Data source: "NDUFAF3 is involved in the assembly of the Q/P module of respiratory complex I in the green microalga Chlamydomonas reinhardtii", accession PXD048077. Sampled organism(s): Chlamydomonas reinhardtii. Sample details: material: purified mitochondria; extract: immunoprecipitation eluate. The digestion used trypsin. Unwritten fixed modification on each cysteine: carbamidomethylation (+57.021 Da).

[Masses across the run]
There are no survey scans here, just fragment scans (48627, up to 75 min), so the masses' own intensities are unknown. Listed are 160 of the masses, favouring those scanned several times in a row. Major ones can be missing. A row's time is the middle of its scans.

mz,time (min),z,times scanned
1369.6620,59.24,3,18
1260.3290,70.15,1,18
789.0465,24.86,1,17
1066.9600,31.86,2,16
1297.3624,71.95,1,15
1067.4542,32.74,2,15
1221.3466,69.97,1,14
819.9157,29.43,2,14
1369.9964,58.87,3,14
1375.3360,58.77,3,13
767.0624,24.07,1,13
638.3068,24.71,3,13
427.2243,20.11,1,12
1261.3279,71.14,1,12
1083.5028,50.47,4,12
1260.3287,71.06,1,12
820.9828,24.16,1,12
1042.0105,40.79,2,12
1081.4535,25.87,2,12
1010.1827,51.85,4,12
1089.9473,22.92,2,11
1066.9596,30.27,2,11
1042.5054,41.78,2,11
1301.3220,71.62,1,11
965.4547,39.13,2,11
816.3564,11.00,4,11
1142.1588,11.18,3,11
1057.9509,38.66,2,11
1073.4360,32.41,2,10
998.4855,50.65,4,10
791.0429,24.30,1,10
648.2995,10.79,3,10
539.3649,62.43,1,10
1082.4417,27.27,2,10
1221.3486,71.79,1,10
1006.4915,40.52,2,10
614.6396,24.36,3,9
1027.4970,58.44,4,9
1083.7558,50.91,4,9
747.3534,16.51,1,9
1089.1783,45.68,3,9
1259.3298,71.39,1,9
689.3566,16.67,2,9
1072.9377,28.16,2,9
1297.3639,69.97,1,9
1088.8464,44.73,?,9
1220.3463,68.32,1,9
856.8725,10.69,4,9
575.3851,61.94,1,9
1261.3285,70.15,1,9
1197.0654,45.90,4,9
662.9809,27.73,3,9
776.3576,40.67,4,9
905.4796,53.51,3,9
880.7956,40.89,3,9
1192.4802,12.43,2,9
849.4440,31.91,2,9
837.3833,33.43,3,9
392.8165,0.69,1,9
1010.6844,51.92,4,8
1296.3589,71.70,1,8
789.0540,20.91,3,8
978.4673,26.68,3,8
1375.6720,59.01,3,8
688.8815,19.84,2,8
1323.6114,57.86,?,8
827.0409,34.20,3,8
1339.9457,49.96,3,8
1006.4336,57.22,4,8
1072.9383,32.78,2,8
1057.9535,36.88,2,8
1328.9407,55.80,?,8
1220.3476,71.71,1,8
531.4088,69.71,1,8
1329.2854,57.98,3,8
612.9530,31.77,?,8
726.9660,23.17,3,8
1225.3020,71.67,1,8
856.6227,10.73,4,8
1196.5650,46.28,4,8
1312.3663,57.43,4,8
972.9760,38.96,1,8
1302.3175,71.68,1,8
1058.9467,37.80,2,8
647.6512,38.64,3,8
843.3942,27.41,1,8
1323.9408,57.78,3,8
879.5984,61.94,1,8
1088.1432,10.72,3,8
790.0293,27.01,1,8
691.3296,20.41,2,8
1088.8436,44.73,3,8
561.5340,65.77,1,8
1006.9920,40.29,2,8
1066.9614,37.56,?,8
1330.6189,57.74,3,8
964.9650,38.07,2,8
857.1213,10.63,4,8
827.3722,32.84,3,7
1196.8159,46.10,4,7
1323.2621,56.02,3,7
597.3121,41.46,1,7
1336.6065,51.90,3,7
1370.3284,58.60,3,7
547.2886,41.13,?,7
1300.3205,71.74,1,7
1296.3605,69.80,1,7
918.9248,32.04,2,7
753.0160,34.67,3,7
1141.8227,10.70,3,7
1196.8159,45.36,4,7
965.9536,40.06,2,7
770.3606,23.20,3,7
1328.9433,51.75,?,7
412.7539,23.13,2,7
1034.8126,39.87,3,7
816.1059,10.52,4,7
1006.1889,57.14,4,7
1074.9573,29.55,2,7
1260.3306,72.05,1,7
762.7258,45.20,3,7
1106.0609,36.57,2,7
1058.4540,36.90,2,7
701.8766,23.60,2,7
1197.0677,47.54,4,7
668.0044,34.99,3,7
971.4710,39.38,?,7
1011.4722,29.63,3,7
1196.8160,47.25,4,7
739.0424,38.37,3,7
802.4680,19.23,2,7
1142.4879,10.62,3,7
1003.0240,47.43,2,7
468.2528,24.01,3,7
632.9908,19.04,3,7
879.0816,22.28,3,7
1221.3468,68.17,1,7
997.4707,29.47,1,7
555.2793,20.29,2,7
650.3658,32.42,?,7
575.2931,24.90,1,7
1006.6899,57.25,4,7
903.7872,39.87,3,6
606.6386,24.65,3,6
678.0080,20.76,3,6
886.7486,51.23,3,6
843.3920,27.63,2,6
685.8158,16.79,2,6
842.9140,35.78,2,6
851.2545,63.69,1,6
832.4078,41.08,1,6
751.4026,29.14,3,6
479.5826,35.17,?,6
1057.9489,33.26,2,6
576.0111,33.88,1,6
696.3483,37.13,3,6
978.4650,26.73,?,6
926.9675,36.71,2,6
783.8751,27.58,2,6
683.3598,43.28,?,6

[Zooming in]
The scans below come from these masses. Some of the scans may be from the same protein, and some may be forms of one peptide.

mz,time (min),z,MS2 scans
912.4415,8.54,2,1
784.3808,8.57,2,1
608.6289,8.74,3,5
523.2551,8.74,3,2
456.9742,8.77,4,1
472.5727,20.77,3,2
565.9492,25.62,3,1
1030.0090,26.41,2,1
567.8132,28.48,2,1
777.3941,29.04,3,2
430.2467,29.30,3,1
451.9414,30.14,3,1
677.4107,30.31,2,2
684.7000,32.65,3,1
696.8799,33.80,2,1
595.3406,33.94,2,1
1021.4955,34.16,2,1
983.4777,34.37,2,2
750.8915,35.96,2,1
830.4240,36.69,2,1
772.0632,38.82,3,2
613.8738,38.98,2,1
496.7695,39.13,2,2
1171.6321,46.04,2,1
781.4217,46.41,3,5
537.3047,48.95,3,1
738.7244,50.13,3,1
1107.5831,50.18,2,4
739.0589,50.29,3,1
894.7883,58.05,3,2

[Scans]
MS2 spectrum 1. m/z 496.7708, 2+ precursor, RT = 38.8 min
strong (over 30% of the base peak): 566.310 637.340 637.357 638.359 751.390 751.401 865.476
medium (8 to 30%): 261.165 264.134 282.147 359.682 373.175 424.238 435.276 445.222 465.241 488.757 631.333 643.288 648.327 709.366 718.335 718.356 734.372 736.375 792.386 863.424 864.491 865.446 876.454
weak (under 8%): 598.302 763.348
Match: GALNAMLFR
Est. probability: 99%
Source protein: AAA+ ATPase domain-containing protein (CHLRE_03g144967v5, A0A2K3DV76)
Ions assigned:
y(3)	435.276
y(4)	566.310
y(5)	637.357
y(6)	751.390
y(7)	864.491
y(6)-NH3	734.372
y(7)-NH3^2	424.238

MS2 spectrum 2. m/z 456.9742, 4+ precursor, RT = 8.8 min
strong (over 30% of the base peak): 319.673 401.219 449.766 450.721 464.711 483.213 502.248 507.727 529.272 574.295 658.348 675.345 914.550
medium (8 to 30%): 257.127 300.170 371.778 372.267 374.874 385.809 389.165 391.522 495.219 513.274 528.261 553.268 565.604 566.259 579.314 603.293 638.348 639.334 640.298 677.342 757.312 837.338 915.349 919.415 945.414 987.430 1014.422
Match: LGHHGTGDSTSVTGGGKQQ isolated at M+1
Est. probability: 60%
Source protein: AAA+ ATPase domain-containing protein (CHLRE_03g144967v5, A0A2K3DV76), if the peptide is right
Ions assigned:
y(6)	574.295
y(7)	675.345
b(5)	502.248
b(6)	603.293
b(10)-H2O	945.414
b(12)-H2O^2	566.259
internal GHHG	389.165

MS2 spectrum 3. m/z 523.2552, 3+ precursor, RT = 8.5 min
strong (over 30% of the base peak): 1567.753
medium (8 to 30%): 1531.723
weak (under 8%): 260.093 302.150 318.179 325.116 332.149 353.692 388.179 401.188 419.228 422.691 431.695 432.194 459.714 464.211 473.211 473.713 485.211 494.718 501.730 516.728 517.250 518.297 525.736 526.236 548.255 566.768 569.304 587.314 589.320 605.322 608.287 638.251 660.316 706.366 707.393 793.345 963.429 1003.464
Match: LGHHGTGDSTSVTGGGK
Est. probability: 99%
Source protein: AAA+ ATPase domain-containing protein (CHLRE_03g144967v5, A0A2K3DV76)
Ions assigned:
y(4)	318.179
y(5)	419.228
y(6)	518.297
y(7)	605.322
y(8)	706.366
y(8)^2	353.692
b(6)^2	302.150
b(7)	660.316
b(8)^2	388.179
b(9)^2	431.695
b(10)	963.429
b(11)^2	525.736
y(7)-H2O	587.314
b(9)-H2O^2	422.691
b(10)-H2O^2	473.211
b(11)-H2O^2	516.728
parent-H2O^3	517.250
parent	1567.753
internal GHH	332.149
b(11)^2+i	526.236

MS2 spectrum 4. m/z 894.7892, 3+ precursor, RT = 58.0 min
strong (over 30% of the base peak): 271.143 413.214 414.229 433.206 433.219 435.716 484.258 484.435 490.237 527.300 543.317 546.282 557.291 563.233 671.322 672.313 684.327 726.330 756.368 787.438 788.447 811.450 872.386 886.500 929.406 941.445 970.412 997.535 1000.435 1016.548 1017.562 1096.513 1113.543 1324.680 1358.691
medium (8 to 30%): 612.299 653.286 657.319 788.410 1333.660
Match: AQAAAAAEGEELVLDEVEVQLLEER
Est. probability: 90%
Source protein: DNA/RNA-binding protein Alba-like domain-containing protein (CHLRE_09g409500v5, A0A2K3DFH7)
Ions assigned:
y(3)	433.206
y(4)	546.282
y(6)	787.438
y(7)	886.500
y(11)	1358.691
b(3)	271.143
b(5)	413.214
b(6)	484.258
b(8)	684.327
b(14)	1324.680
y(8)-H2O	997.535
y(11)-NH3^2	671.322

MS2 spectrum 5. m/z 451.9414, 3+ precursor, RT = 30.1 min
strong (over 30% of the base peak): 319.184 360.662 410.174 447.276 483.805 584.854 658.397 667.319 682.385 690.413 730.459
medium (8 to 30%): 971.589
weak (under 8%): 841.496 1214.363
Match: VSPVLQGLVKEGK
Est. probability: 60%
Source protein: Carbonic anhydrase (beta-CA2, Q39590), if the peptide is right
Ions assigned:
y(7)	730.459
y(9)	971.589

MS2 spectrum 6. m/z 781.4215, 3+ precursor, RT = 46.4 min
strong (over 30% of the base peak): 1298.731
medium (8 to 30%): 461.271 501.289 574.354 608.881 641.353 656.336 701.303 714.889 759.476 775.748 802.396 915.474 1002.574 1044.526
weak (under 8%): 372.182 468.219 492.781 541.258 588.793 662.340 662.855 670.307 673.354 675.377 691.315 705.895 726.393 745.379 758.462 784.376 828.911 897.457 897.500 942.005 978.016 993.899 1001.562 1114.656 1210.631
Match: KSSADAIEIEPSINEALLAATAK
Est. probability: 90%
Source protein: AAA+ ATPase domain-containing protein (CHLRE_03g144967v5, A0A2K3DV76)
Ions assigned:
y(5)	461.271
y(6)	574.354
y(8)	758.462
y(10)	1001.562
y(10)^2	501.289
y(11)	1114.656
y(13)	1298.731
b(7)	673.354
b(8)	802.396
b(9)	915.474
b(10)	1044.526
y(10)-NH3^2	492.781
y(13)-NH3^2	641.353
b(7)-NH3	656.336
b(8)-H2O	784.376
b(9)-H2O	897.457
b(13)-H2O^2	662.340
parent-NH3^3	775.748
internal PSINE	541.258

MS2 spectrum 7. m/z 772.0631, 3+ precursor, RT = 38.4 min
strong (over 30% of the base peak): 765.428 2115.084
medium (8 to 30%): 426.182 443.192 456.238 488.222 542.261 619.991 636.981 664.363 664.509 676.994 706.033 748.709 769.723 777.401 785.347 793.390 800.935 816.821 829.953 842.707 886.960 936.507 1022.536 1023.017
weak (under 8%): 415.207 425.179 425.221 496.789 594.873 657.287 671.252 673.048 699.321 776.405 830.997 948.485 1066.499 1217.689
Match: AQAGDVDGAIAENVKVQMEQLK
Est. probability: 90%
Source protein: Carbonic anhydrase (beta-CA2, Q39590)
Ions assigned:
y(6)	776.405
y(13)^2	765.428
y(14)^2	800.935
y(16)^2	886.960
y(17)^2	936.507
y(19)^2	1022.536
y(20)	2115.084
b(5)	443.192
b(6)	542.261
b(7)	657.287
b(9)	785.347
y(11)-H2O^2	664.363
b(5)-H2O	425.179
internal VQME	488.222

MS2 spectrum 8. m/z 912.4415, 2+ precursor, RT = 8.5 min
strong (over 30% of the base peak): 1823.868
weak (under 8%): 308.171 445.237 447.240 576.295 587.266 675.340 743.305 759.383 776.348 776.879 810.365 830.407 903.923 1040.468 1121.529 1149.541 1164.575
Match: LGHHGTGDSTSVTGGGKQQ
Est. probability: 60%
Source protein: AAA+ ATPase domain-containing protein (CHLRE_03g144967v5, A0A2K3DV76), if the peptide is right
Ions assigned:
y(7)	675.340
b(3)	308.171
b(4)	445.237
b(12)	1149.541
b(18)-H2O^2	830.407
a(12)	1121.529
parent-NH3^2	903.923
parent	1823.868

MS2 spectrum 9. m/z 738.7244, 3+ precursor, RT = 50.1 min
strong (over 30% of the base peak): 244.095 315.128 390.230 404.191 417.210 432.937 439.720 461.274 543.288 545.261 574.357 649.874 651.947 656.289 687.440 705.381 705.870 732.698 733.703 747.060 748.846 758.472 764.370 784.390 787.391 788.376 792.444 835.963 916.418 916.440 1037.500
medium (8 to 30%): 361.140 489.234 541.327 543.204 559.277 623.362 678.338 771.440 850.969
Against scan 6, this peptide measures about 128.09 Da lighter. Shared peaks include that scan's y(5), y(6) and y(8). Shifted by that mass: that scan's b(7) to 545.261 (b(6) here), b(9) to 787.391 (b(8) here), b(10) to 916.418 (b(9) here).
Match: SSADAIEIEPSINEALLAATAK
Est. probability: 90%
Source protein: AAA+ ATPase domain-containing protein (CHLRE_03g144967v5, A0A2K3DV76)
Ions assigned:
y(4)	390.230
y(5)	461.274
y(6)	574.357
y(7)	687.440
y(8)	758.472
y(13)^2	649.874
b(4)	361.140
b(6)	545.261
b(8)	787.391
b(9)	916.418
y(14)-H2O^2	705.381
y(14)-NH3^2	705.870
b(7)-H2O	656.289
internal NE	244.095

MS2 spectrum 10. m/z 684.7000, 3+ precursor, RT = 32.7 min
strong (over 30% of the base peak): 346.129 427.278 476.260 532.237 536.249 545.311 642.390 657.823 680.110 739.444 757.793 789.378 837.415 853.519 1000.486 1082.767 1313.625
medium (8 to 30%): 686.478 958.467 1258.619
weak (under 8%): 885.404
Match: AEYPAKEADPQLPPLTGVR
Est. probability: 60%
Source protein: Uncharacterized protein (CHLRE_12g545850v5, A8IY81), if the peptide is right
Ions assigned:
y(6)	642.390
y(7)	739.444
b(5)	532.237
b(7)	789.378
b(12)	1313.625

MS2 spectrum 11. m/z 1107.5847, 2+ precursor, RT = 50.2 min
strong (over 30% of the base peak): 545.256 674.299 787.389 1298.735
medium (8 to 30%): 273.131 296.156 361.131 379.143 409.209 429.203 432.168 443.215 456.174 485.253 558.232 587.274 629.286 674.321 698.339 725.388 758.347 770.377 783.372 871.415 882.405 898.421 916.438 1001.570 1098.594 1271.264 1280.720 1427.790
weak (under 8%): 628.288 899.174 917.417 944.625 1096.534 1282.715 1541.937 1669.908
Same neutral mass as scan 9, in a different charge state and at about the same time. The peaks in common include scan 9's b(4), b(6), b(8) and b(9).
Match: SSADAIEIEPSINEALLAATAK
Est. probability: 90%
Source protein: AAA+ ATPase domain-containing protein (CHLRE_03g144967v5, A0A2K3DV76)
Ions assigned:
y(10)	1001.570
y(13)	1298.735
y(14)	1427.790
y(16)	1669.908
b(4)	361.131
b(5)	432.168
b(6)	545.256
b(7)	674.299
b(8)	787.389
b(9)	916.438
y(13)-H2O	1280.720
b(9)-H2O	898.421
parent-H2O^2	1098.594
internal DAIE	429.203

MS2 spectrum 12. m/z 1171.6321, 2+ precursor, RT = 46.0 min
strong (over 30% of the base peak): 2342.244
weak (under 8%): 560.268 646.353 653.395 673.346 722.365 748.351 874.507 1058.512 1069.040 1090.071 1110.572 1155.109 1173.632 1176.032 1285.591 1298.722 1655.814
Relative to scan 11, this peptide measures about 128.09 Da heavier. The peaks in common include scan 11's y(13). Shifted by that mass: scan 11's b(5) to 560.268 (b(6) here), b(6) to 673.346 (b(7) here).
Match: KSSADAIEIEPSINEALLAATAK
Est. probability: 60%
Source protein: AAA+ ATPase domain-containing protein (CHLRE_03g144967v5, A0A2K3DV76), if the peptide is right
Ions assigned:
y(13)	1298.722
b(6)	560.268
b(7)	673.346
b(16)	1655.814
b(22)-NH3^2	1090.071
parent	2342.244

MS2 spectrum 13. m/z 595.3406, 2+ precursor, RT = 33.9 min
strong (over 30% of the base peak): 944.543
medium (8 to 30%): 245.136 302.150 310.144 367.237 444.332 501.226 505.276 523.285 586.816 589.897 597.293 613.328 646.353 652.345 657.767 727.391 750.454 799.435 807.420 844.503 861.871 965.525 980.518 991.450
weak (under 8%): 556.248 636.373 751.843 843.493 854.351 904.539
Match: unidentified

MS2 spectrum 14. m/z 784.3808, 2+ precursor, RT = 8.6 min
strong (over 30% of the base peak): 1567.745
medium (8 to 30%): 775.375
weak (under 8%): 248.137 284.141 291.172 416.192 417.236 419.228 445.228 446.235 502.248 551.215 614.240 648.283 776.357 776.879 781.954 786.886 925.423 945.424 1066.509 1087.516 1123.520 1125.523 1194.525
Match: LGHHGTGDSTSVTGGGK
Est. probability: 60%
Source protein: AAA+ ATPase domain-containing protein (CHLRE_03g144967v5, A0A2K3DV76), if the peptide is right
Ions assigned:
y(5)	419.228
y(12)	1066.509
y(13)	1123.520
b(4)	445.228
b(5)	502.248
b(10)-H2O	945.424
a(4)	417.236
parent-H2O^2	775.375
parent	1567.745

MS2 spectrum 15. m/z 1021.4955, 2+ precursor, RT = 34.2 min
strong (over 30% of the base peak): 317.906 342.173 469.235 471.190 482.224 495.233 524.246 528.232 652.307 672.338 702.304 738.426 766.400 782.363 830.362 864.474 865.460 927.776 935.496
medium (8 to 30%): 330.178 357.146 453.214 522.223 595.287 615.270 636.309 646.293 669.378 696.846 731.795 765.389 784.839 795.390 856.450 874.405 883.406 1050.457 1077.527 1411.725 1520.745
Match: [Gln->pyro-Glu]-QAAAQAAGLVAGGSEAAAGTGAAST
Est. probability: 90%
Source protein: Uncharacterized protein (CHLRE_06g283350v5, A0A2K3DPT3)
Ions assigned:
y(13)	1050.457
b(5)	453.214
b(6)	524.246
b(7)	595.287
b(8)	652.307
b(9)	765.389
b(10)	864.474
b(11)	935.496

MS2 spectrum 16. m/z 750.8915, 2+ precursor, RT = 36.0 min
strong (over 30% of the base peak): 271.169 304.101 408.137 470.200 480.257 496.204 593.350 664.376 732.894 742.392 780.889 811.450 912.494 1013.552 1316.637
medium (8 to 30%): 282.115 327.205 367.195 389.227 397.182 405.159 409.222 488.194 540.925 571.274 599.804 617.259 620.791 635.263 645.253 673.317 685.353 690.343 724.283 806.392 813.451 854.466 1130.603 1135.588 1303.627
Match: LATSDTTFALAYAR
Est. probability: 99%
Source protein: Uncharacterized protein (CHLRE_05g241950v5, A8I528)
Ions assigned:
y(3)	409.222
y(4)	480.257
y(5)	593.350
y(6)	664.376
y(7)	811.450
y(8)	912.494
y(9)	1013.552
y(12)	1316.637
b(7)	690.343
y(13)-H2O^2	685.353
b(6)-H2O	571.274

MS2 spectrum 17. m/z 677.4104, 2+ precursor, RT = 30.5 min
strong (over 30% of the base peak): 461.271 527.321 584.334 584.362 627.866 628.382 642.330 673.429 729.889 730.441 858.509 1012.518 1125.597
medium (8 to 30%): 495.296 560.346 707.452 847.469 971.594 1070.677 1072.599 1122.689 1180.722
Match: VSPVLQGLVKEGK
Est. probability: 99%
Source protein: Carbonic anhydrase (beta-CA2, Q39590)
Ions assigned:
y(4)	461.271
y(5)	560.346
y(6)	673.429
y(7)	730.441
y(8)	858.509
y(9)	971.594
y(10)	1070.677
y(11)^2	584.362
y(12)^2	627.866
y(10)-NH3^2	527.321
internal PVLQG	495.296

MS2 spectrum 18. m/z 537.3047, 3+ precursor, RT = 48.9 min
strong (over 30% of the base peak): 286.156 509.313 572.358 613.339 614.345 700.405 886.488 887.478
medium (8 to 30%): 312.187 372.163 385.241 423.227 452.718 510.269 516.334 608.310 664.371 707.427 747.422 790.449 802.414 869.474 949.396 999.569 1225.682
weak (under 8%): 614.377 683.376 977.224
Match: AVLTPEIWQGVLQR
Est. probability: 90%
Source protein: AAA+ ATPase domain-containing protein (CHLRE_03g144967v5, A0A2K3DV76)
Ions assigned:
y(5)	572.358
y(6)	700.405
y(7)	886.488
y(8)	999.569
y(10)	1225.682
y(10)^2	613.339
b(4)	385.241
y(2)-NH3	286.156
y(6)-NH3	683.376
y(7)-NH3	869.474
internal WQG	372.163

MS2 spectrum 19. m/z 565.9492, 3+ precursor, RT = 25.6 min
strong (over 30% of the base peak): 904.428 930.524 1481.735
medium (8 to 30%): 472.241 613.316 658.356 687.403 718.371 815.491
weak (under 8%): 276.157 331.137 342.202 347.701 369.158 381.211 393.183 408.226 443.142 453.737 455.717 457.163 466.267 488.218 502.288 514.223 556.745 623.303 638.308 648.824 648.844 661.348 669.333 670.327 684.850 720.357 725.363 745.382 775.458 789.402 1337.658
Match: DVDAAYMN[Deamidated]KVELQAK
Est. probability: 60%
Ions assigned:
y(6)	687.403
y(7)	815.491
y(8)	930.524
y(13)	1481.735
internal VEL	342.202
internal N[Deamidated]KVE	472.241

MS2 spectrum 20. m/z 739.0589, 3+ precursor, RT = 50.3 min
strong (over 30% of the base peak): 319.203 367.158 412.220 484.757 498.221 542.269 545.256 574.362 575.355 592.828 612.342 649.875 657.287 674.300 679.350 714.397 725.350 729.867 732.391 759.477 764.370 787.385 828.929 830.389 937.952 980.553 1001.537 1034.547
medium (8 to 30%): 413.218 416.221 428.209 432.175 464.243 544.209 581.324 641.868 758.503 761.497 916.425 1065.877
Match: SSADAIEIEPSINEALLAATAK isolated at M+1
Est. probability: 90%
Source protein: AAA+ ATPase domain-containing protein (CHLRE_03g144967v5, A0A2K3DV76)
Ions assigned:
y(3)	319.203
y(6)	574.362
y(13)^2	649.875
y(14)^2	714.397
b(5)	432.175
b(6)	545.256
b(7)	674.300
b(8)	787.385
b(9)	916.425
y(12)-NH3^2	592.828
internal PSIN	412.220

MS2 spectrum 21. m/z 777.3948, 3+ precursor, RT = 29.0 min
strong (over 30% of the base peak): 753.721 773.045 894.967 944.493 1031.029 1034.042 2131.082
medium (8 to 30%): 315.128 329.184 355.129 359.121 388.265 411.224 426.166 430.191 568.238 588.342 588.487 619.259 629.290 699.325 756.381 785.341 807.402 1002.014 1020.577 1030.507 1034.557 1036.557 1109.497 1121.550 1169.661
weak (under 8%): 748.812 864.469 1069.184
Relative to scan 7, this peptide measures about 16.00 Da heavier. Recurring here: scan 7's b(9). Moved by the same mass, divided by the ion's charge: that scan's y(16)^2 to 894.967, y(17)^2 to 944.493, y(20) to 2131.082.
Match: AQAGDVDGAIAENVKVQM[Oxidation]EQLK
Est. probability: 90%
Source protein: Carbonic anhydrase (beta-CA2, Q39590)
Ions assigned:
y(16)^2	894.967
y(17)^2	944.493
y(18)^2	1002.014
y(19)^2	1030.507
y(20)	2131.082
b(9)	785.341
y(21)-NH3^2	1121.550
b(5)-NH3	426.166
internal AEN	315.128

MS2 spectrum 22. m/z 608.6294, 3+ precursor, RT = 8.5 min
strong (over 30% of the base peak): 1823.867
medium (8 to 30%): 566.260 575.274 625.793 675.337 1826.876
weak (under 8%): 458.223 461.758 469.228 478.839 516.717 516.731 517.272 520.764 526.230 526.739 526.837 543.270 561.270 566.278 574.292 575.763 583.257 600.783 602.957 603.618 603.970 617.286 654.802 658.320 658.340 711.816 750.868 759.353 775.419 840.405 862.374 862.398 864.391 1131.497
Match: LGHHGTGDSTSVTGGGKQQ
Est. probability: 60%
Source protein: AAA+ ATPase domain-containing protein (CHLRE_03g144967v5, A0A2K3DV76), if the peptide is right
Ions assigned:
y(5)	517.272
y(6)	574.292
y(7)	675.337
b(9)	862.374
b(12)^2	575.274
b(13)^2	625.793
y(7)-NH3	658.320
b(11)-H2O^2	516.731
b(12)-H2O	1131.497
b(12)-H2O^2	566.260
parent-NH3^3	602.957
parent	1823.867

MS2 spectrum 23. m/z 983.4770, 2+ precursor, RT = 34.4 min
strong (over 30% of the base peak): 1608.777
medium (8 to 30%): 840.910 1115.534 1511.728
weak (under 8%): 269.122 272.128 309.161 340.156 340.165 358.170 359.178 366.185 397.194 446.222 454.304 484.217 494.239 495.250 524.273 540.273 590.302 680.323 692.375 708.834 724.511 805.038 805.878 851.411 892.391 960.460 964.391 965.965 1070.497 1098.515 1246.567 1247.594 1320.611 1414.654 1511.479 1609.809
Match: NATAPPPAMPSIYDTTYR
Est. probability: 90%
Source protein: Uncharacterized protein (CHLRE_12g545850v5, A8IY81)
Ions assigned:
y(4)	540.273
y(9)	1115.534
y(10)	1246.567
y(12)	1414.654
y(13)	1511.728
y(14)	1608.777
b(4)	358.170
b(9)	851.411
y(9)-NH3	1098.515
b(3)-H2O	269.122
b(4)-H2O	340.165
internal PAMPS	484.217
internal PPPAM	494.239

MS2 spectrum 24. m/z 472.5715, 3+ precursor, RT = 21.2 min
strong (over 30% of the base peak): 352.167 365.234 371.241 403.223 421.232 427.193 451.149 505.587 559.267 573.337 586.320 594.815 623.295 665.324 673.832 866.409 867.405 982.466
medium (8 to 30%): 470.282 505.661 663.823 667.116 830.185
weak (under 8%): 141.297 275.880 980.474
Match: AVAGHVDTDFVER
Est. probability: 99%
Source protein: Uncharacterized protein (CHLRE_17g721250v5, A0A2K3CQB1)
Ions assigned:
y(3)	403.223
y(5)	665.324
y(8)	980.474
y(9)^2	559.267
y(11)^2	623.295
b(9)	866.409
y(12)-H2O^2	663.823

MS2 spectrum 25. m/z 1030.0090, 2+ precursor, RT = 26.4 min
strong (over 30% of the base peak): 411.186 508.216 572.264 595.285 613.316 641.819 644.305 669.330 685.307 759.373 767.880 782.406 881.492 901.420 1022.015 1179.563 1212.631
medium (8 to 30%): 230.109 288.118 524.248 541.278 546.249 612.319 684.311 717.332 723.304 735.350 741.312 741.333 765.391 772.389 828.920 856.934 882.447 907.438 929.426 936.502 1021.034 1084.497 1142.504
Against scan 15, the neutral mass is about 17.03 Da heavier. Shifted by that mass: that scan's b(6) to 541.278, b(7) to 612.319, b(8) to 669.330, b(9) to 782.406, b(10) to 881.492.
Match: QAAAQAAGLVAGGSEAAAGTGAAST
Est. probability: 60%
Source protein: Uncharacterized protein (CHLRE_06g283350v5, A0A2K3DPT3), if the peptide is right
Ions assigned:
b(6)	541.278
b(7)	612.319
b(8)	669.330
b(9)	782.406
b(10)	881.492
y(7)-H2O	546.249
y(10)-H2O	759.373
b(6)-NH3	524.248
b(7)-NH3	595.285
b(9)-NH3	765.391

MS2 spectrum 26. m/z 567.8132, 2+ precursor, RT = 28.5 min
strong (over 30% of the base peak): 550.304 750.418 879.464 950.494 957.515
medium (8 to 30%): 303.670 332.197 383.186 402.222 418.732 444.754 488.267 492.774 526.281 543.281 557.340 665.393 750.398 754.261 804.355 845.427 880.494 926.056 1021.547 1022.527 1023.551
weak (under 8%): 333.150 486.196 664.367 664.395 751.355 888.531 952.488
Match: LAAESLAFNAK
Est. probability: 99%
Source protein: E2 ubiquitin-conjugating enzyme (CHLRE_08g372400v5, A0A2K3DHD3)
Ions assigned:
y(3)	332.197
y(5)	550.304
y(7)	750.418
y(8)	879.464
y(9)	950.494
y(10)	1021.547

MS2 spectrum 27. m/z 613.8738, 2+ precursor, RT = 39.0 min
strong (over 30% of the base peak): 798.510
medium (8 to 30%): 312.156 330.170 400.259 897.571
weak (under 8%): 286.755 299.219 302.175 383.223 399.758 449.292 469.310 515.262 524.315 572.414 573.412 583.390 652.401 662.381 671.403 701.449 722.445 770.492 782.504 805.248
Match: [Acetyl]-STVVPELLAKK
Est. probability: 90%
Source protein: 60S ribosomal protein L7 (CHLRE_12g537800v5, A0A2K3D598)
Ions assigned:
y(5)	572.414
y(6)	701.449
y(7)	798.510
y(7)^2	399.758
y(8)	897.571
y(8)^2	449.292
b(3)	330.170
b(3)-H2O	312.156
a(3)	302.175
internal PELLAK	652.401

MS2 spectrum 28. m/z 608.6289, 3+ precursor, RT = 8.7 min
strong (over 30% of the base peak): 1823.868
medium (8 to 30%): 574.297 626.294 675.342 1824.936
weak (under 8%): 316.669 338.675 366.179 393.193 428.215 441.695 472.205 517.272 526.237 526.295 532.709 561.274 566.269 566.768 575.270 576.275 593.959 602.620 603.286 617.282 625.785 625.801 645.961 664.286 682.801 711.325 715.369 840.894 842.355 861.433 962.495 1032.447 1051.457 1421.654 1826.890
Against scan 3, this peptide measures about 256.12 Da heavier. Moved by the same mass: that scan's y(4) to 574.297 (y(6) here), y(5) to 675.342 (y(7) here), y(7) to 861.433 (y(9) here), y(8) to 962.495 (y(10) here).
Match: LGHHGTGDSTSVTGGGKQQ
Est. probability: 90%
Source protein: AAA+ ATPase domain-containing protein (CHLRE_03g144967v5, A0A2K3DV76)
Ions assigned:
y(5)	517.272
y(6)	574.297
y(7)	675.342
y(9)	861.433
y(10)	962.495
b(12)^2	575.270
b(13)^2	625.785
b(15)^2	682.801
b(16)	1421.654
b(16)^2	711.325
b(11)-H2O	1032.447
b(12)-H2O^2	566.269
parent-H2O^3	602.620
parent	1823.868
b(12)-H2O^2+i	566.768

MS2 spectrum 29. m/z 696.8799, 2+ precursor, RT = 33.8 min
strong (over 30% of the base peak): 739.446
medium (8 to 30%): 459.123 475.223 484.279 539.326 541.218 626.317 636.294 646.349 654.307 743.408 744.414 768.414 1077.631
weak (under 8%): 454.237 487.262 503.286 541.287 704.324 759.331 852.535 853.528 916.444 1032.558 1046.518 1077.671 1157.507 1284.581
Match: EADPQLPPLTGVR
Est. probability: 90%
Source protein: Uncharacterized protein (CHLRE_12g545850v5, A8IY81)
Ions assigned:
y(7)	739.446
y(8)	852.535
y(10)	1077.631
y(10)^2	539.326
b(5)	541.218
b(6)	654.307
b(6)-H2O	636.294
a(6)	626.317

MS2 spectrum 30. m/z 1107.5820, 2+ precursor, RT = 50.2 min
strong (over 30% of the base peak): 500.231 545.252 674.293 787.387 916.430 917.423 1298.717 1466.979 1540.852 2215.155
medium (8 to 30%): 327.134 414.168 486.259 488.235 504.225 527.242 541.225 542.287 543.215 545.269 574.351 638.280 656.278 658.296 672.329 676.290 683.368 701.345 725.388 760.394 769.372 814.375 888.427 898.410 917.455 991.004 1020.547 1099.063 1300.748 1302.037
Same neutral mass as scan 9, in a different charge state and at about the same time. Shared peaks include that scan's b(6), b(8), b(9) and y(6).
Match: SSADAIEIEPSINEALLAATAK
Est. probability: 90%
Source protein: AAA+ ATPase domain-containing protein (CHLRE_03g144967v5, A0A2K3DV76)
Ions assigned:
y(6)	574.351
y(13)	1298.717
y(15)	1540.852
y(20)^2	1020.547
b(6)	545.252
b(7)	674.293
b(8)	787.387
b(9)	916.430
b(5)-H2O	414.168
b(6)-H2O	527.242
b(7)-H2O	656.278
b(8)-H2O	769.372
b(9)-H2O	898.410
a(9)	888.427
parent-NH3^2	1099.063

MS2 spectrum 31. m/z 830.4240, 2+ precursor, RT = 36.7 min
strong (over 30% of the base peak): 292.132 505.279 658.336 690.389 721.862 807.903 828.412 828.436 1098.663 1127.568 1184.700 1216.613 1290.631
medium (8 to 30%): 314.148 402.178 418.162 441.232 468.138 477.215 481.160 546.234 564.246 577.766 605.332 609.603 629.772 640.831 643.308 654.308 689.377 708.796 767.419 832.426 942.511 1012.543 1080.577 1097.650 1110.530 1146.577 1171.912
Match: AGAGLYDALGQEPELR
Est. probability: 90%
Source protein: Uncharacterized protein (CHLRE_17g721250v5, A0A2K3CQB1)
Ions assigned:
y(7)	828.412
y(9)	1012.543
y(10)	1127.568
y(11)	1290.631
b(9)	832.426
y(10)-NH3	1110.530
y(13)-H2O^2	721.862

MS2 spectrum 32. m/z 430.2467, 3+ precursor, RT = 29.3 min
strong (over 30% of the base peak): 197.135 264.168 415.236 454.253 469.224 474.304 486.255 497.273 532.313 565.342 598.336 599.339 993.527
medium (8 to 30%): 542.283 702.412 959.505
Match: PVVSFGDIGKAAK
Est. probability: 90%
Source protein: Uncharacterized protein (CHLRE_05g241950v5, A8I528)
Ions assigned:
y(5)	474.304
y(7)	702.412
y(10)	993.527
y(10)^2	497.273

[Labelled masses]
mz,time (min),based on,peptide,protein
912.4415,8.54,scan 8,LGHHGTGDSTSVTGGGKQQ (uncertain),"AAA+ ATPase domain-containing protein (A0A2K3DV76), if the peptide is right"
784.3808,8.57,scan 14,LGHHGTGDSTSVTGGGK (uncertain),"AAA+ ATPase domain-containing protein (A0A2K3DV76), if the peptide is right"
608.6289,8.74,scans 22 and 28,LGHHGTGDSTSVTGGGKQQ,AAA+ ATPase domain-containing protein (A0A2K3DV76)
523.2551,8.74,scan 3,LGHHGTGDSTSVTGGGK,AAA+ ATPase domain-containing protein (A0A2K3DV76)
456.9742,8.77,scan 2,LGHHGTGDSTSVTGGGKQQ isolated at M+1 (uncertain),"AAA+ ATPase domain-containing protein (A0A2K3DV76), if the peptide is right"
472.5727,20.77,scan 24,AVAGHVDTDFVER,Uncharacterized protein (A0A2K3CQB1)
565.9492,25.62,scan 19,DVDAAYMN[Deamidated]KVELQAK (uncertain),-
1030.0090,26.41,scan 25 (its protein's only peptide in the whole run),QAAAQAAGLVAGGSEAAAGTGAAST (uncertain),"Uncharacterized protein (A0A2K3DPT3), if the peptide is right (rests on one peptide)"
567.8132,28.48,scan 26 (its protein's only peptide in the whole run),LAAESLAFNAK,E2 ubiquitin-conjugating enzyme (A0A2K3DHD3) (rests on one peptide)
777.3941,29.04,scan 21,AQAGDVDGAIAENVKVQM[Oxidation]EQLK,beta-CA2
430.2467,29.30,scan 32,PVVSFGDIGKAAK,Uncharacterized protein (A8I528)
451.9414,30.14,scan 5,VSPVLQGLVKEGK (uncertain),"beta-CA2, if the peptide is right"
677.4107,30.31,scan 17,VSPVLQGLVKEGK,beta-CA2
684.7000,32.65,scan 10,AEYPAKEADPQLPPLTGVR (uncertain),"Uncharacterized protein (A8IY81), if the peptide is right"
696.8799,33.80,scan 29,EADPQLPPLTGVR,Uncharacterized protein (A8IY81)
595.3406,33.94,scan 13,not assigned,-
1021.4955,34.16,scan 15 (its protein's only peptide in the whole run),[Gln->pyro-Glu]-QAAAQAAGLVAGGSEAAAGTGAAST,Uncharacterized protein (A0A2K3DPT3) (rests on one peptide)
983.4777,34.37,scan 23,NATAPPPAMPSIYDTTYR,Uncharacterized protein (A8IY81)
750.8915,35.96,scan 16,LATSDTTFALAYAR,Uncharacterized protein (A8I528)
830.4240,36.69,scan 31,AGAGLYDALGQEPELR,Uncharacterized protein (A0A2K3CQB1)
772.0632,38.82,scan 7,AQAGDVDGAIAENVKVQMEQLK,beta-CA2
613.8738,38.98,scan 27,[Acetyl]-STVVPELLAKK,60S ribosomal protein L7 (A0A2K3D598)
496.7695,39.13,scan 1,GALNAMLFR,AAA+ ATPase domain-containing protein (A0A2K3DV76)
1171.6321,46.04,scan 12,KSSADAIEIEPSINEALLAATAK (uncertain),"AAA+ ATPase domain-containing protein (A0A2K3DV76), if the peptide is right"
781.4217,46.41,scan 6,KSSADAIEIEPSINEALLAATAK,AAA+ ATPase domain-containing protein (A0A2K3DV76)
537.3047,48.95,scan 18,AVLTPEIWQGVLQR,AAA+ ATPase domain-containing protein (A0A2K3DV76)
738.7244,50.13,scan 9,SSADAIEIEPSINEALLAATAK,AAA+ ATPase domain-containing protein (A0A2K3DV76)
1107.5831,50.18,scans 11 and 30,SSADAIEIEPSINEALLAATAK,AAA+ ATPase domain-containing protein (A0A2K3DV76)
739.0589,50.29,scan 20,SSADAIEIEPSINEALLAATAK isolated at M+1,AAA+ ATPase domain-containing protein (A0A2K3DV76)
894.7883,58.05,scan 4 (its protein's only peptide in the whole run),AQAAAAAEGEELVLDEVEVQLLEER,DNA/RNA-binding protein Alba-like domain-containing protein (A0A2K3DFH7) (rests on one peptide)

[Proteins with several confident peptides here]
- Scans 1, 3, 6, 9, 11, 18, 20, 28 and 30: 6 peptides of AAA+ ATPase domain-containing protein (CHLRE_03g144967v5, A0A2K3DV76). These scans cover residues 436-444, 528-550, 577-590 and 603-621 of its 621 residues. Scans 2, 8, 12, 14 and 22 may belong here too.
- Scans 7, 17 and 21: 2 peptides of Carbonic anhydrase (beta-CA2, Q39590). These scans cover residues 214-248 of its 267 residues. Scan 5 may belong here too.
- Scans 16 and 32: 2 peptides of Uncharacterized protein (CHLRE_05g241950v5, A8I528). These scans cover residues 2-14 and 207-220 of its 276 residues.
- Scans 23 and 29: 2 peptides of Uncharacterized protein (CHLRE_12g545850v5, A8IY81). These scans cover residues 162-179 and 250-262 of its 391 residues. Scan 10 may belong here too.
- Scans 24 and 31: 2 peptides of Uncharacterized protein (CHLRE_17g721250v5, A0A2K3CQB1). These scans cover residues 146-161 and 167-179 of its 443 residues.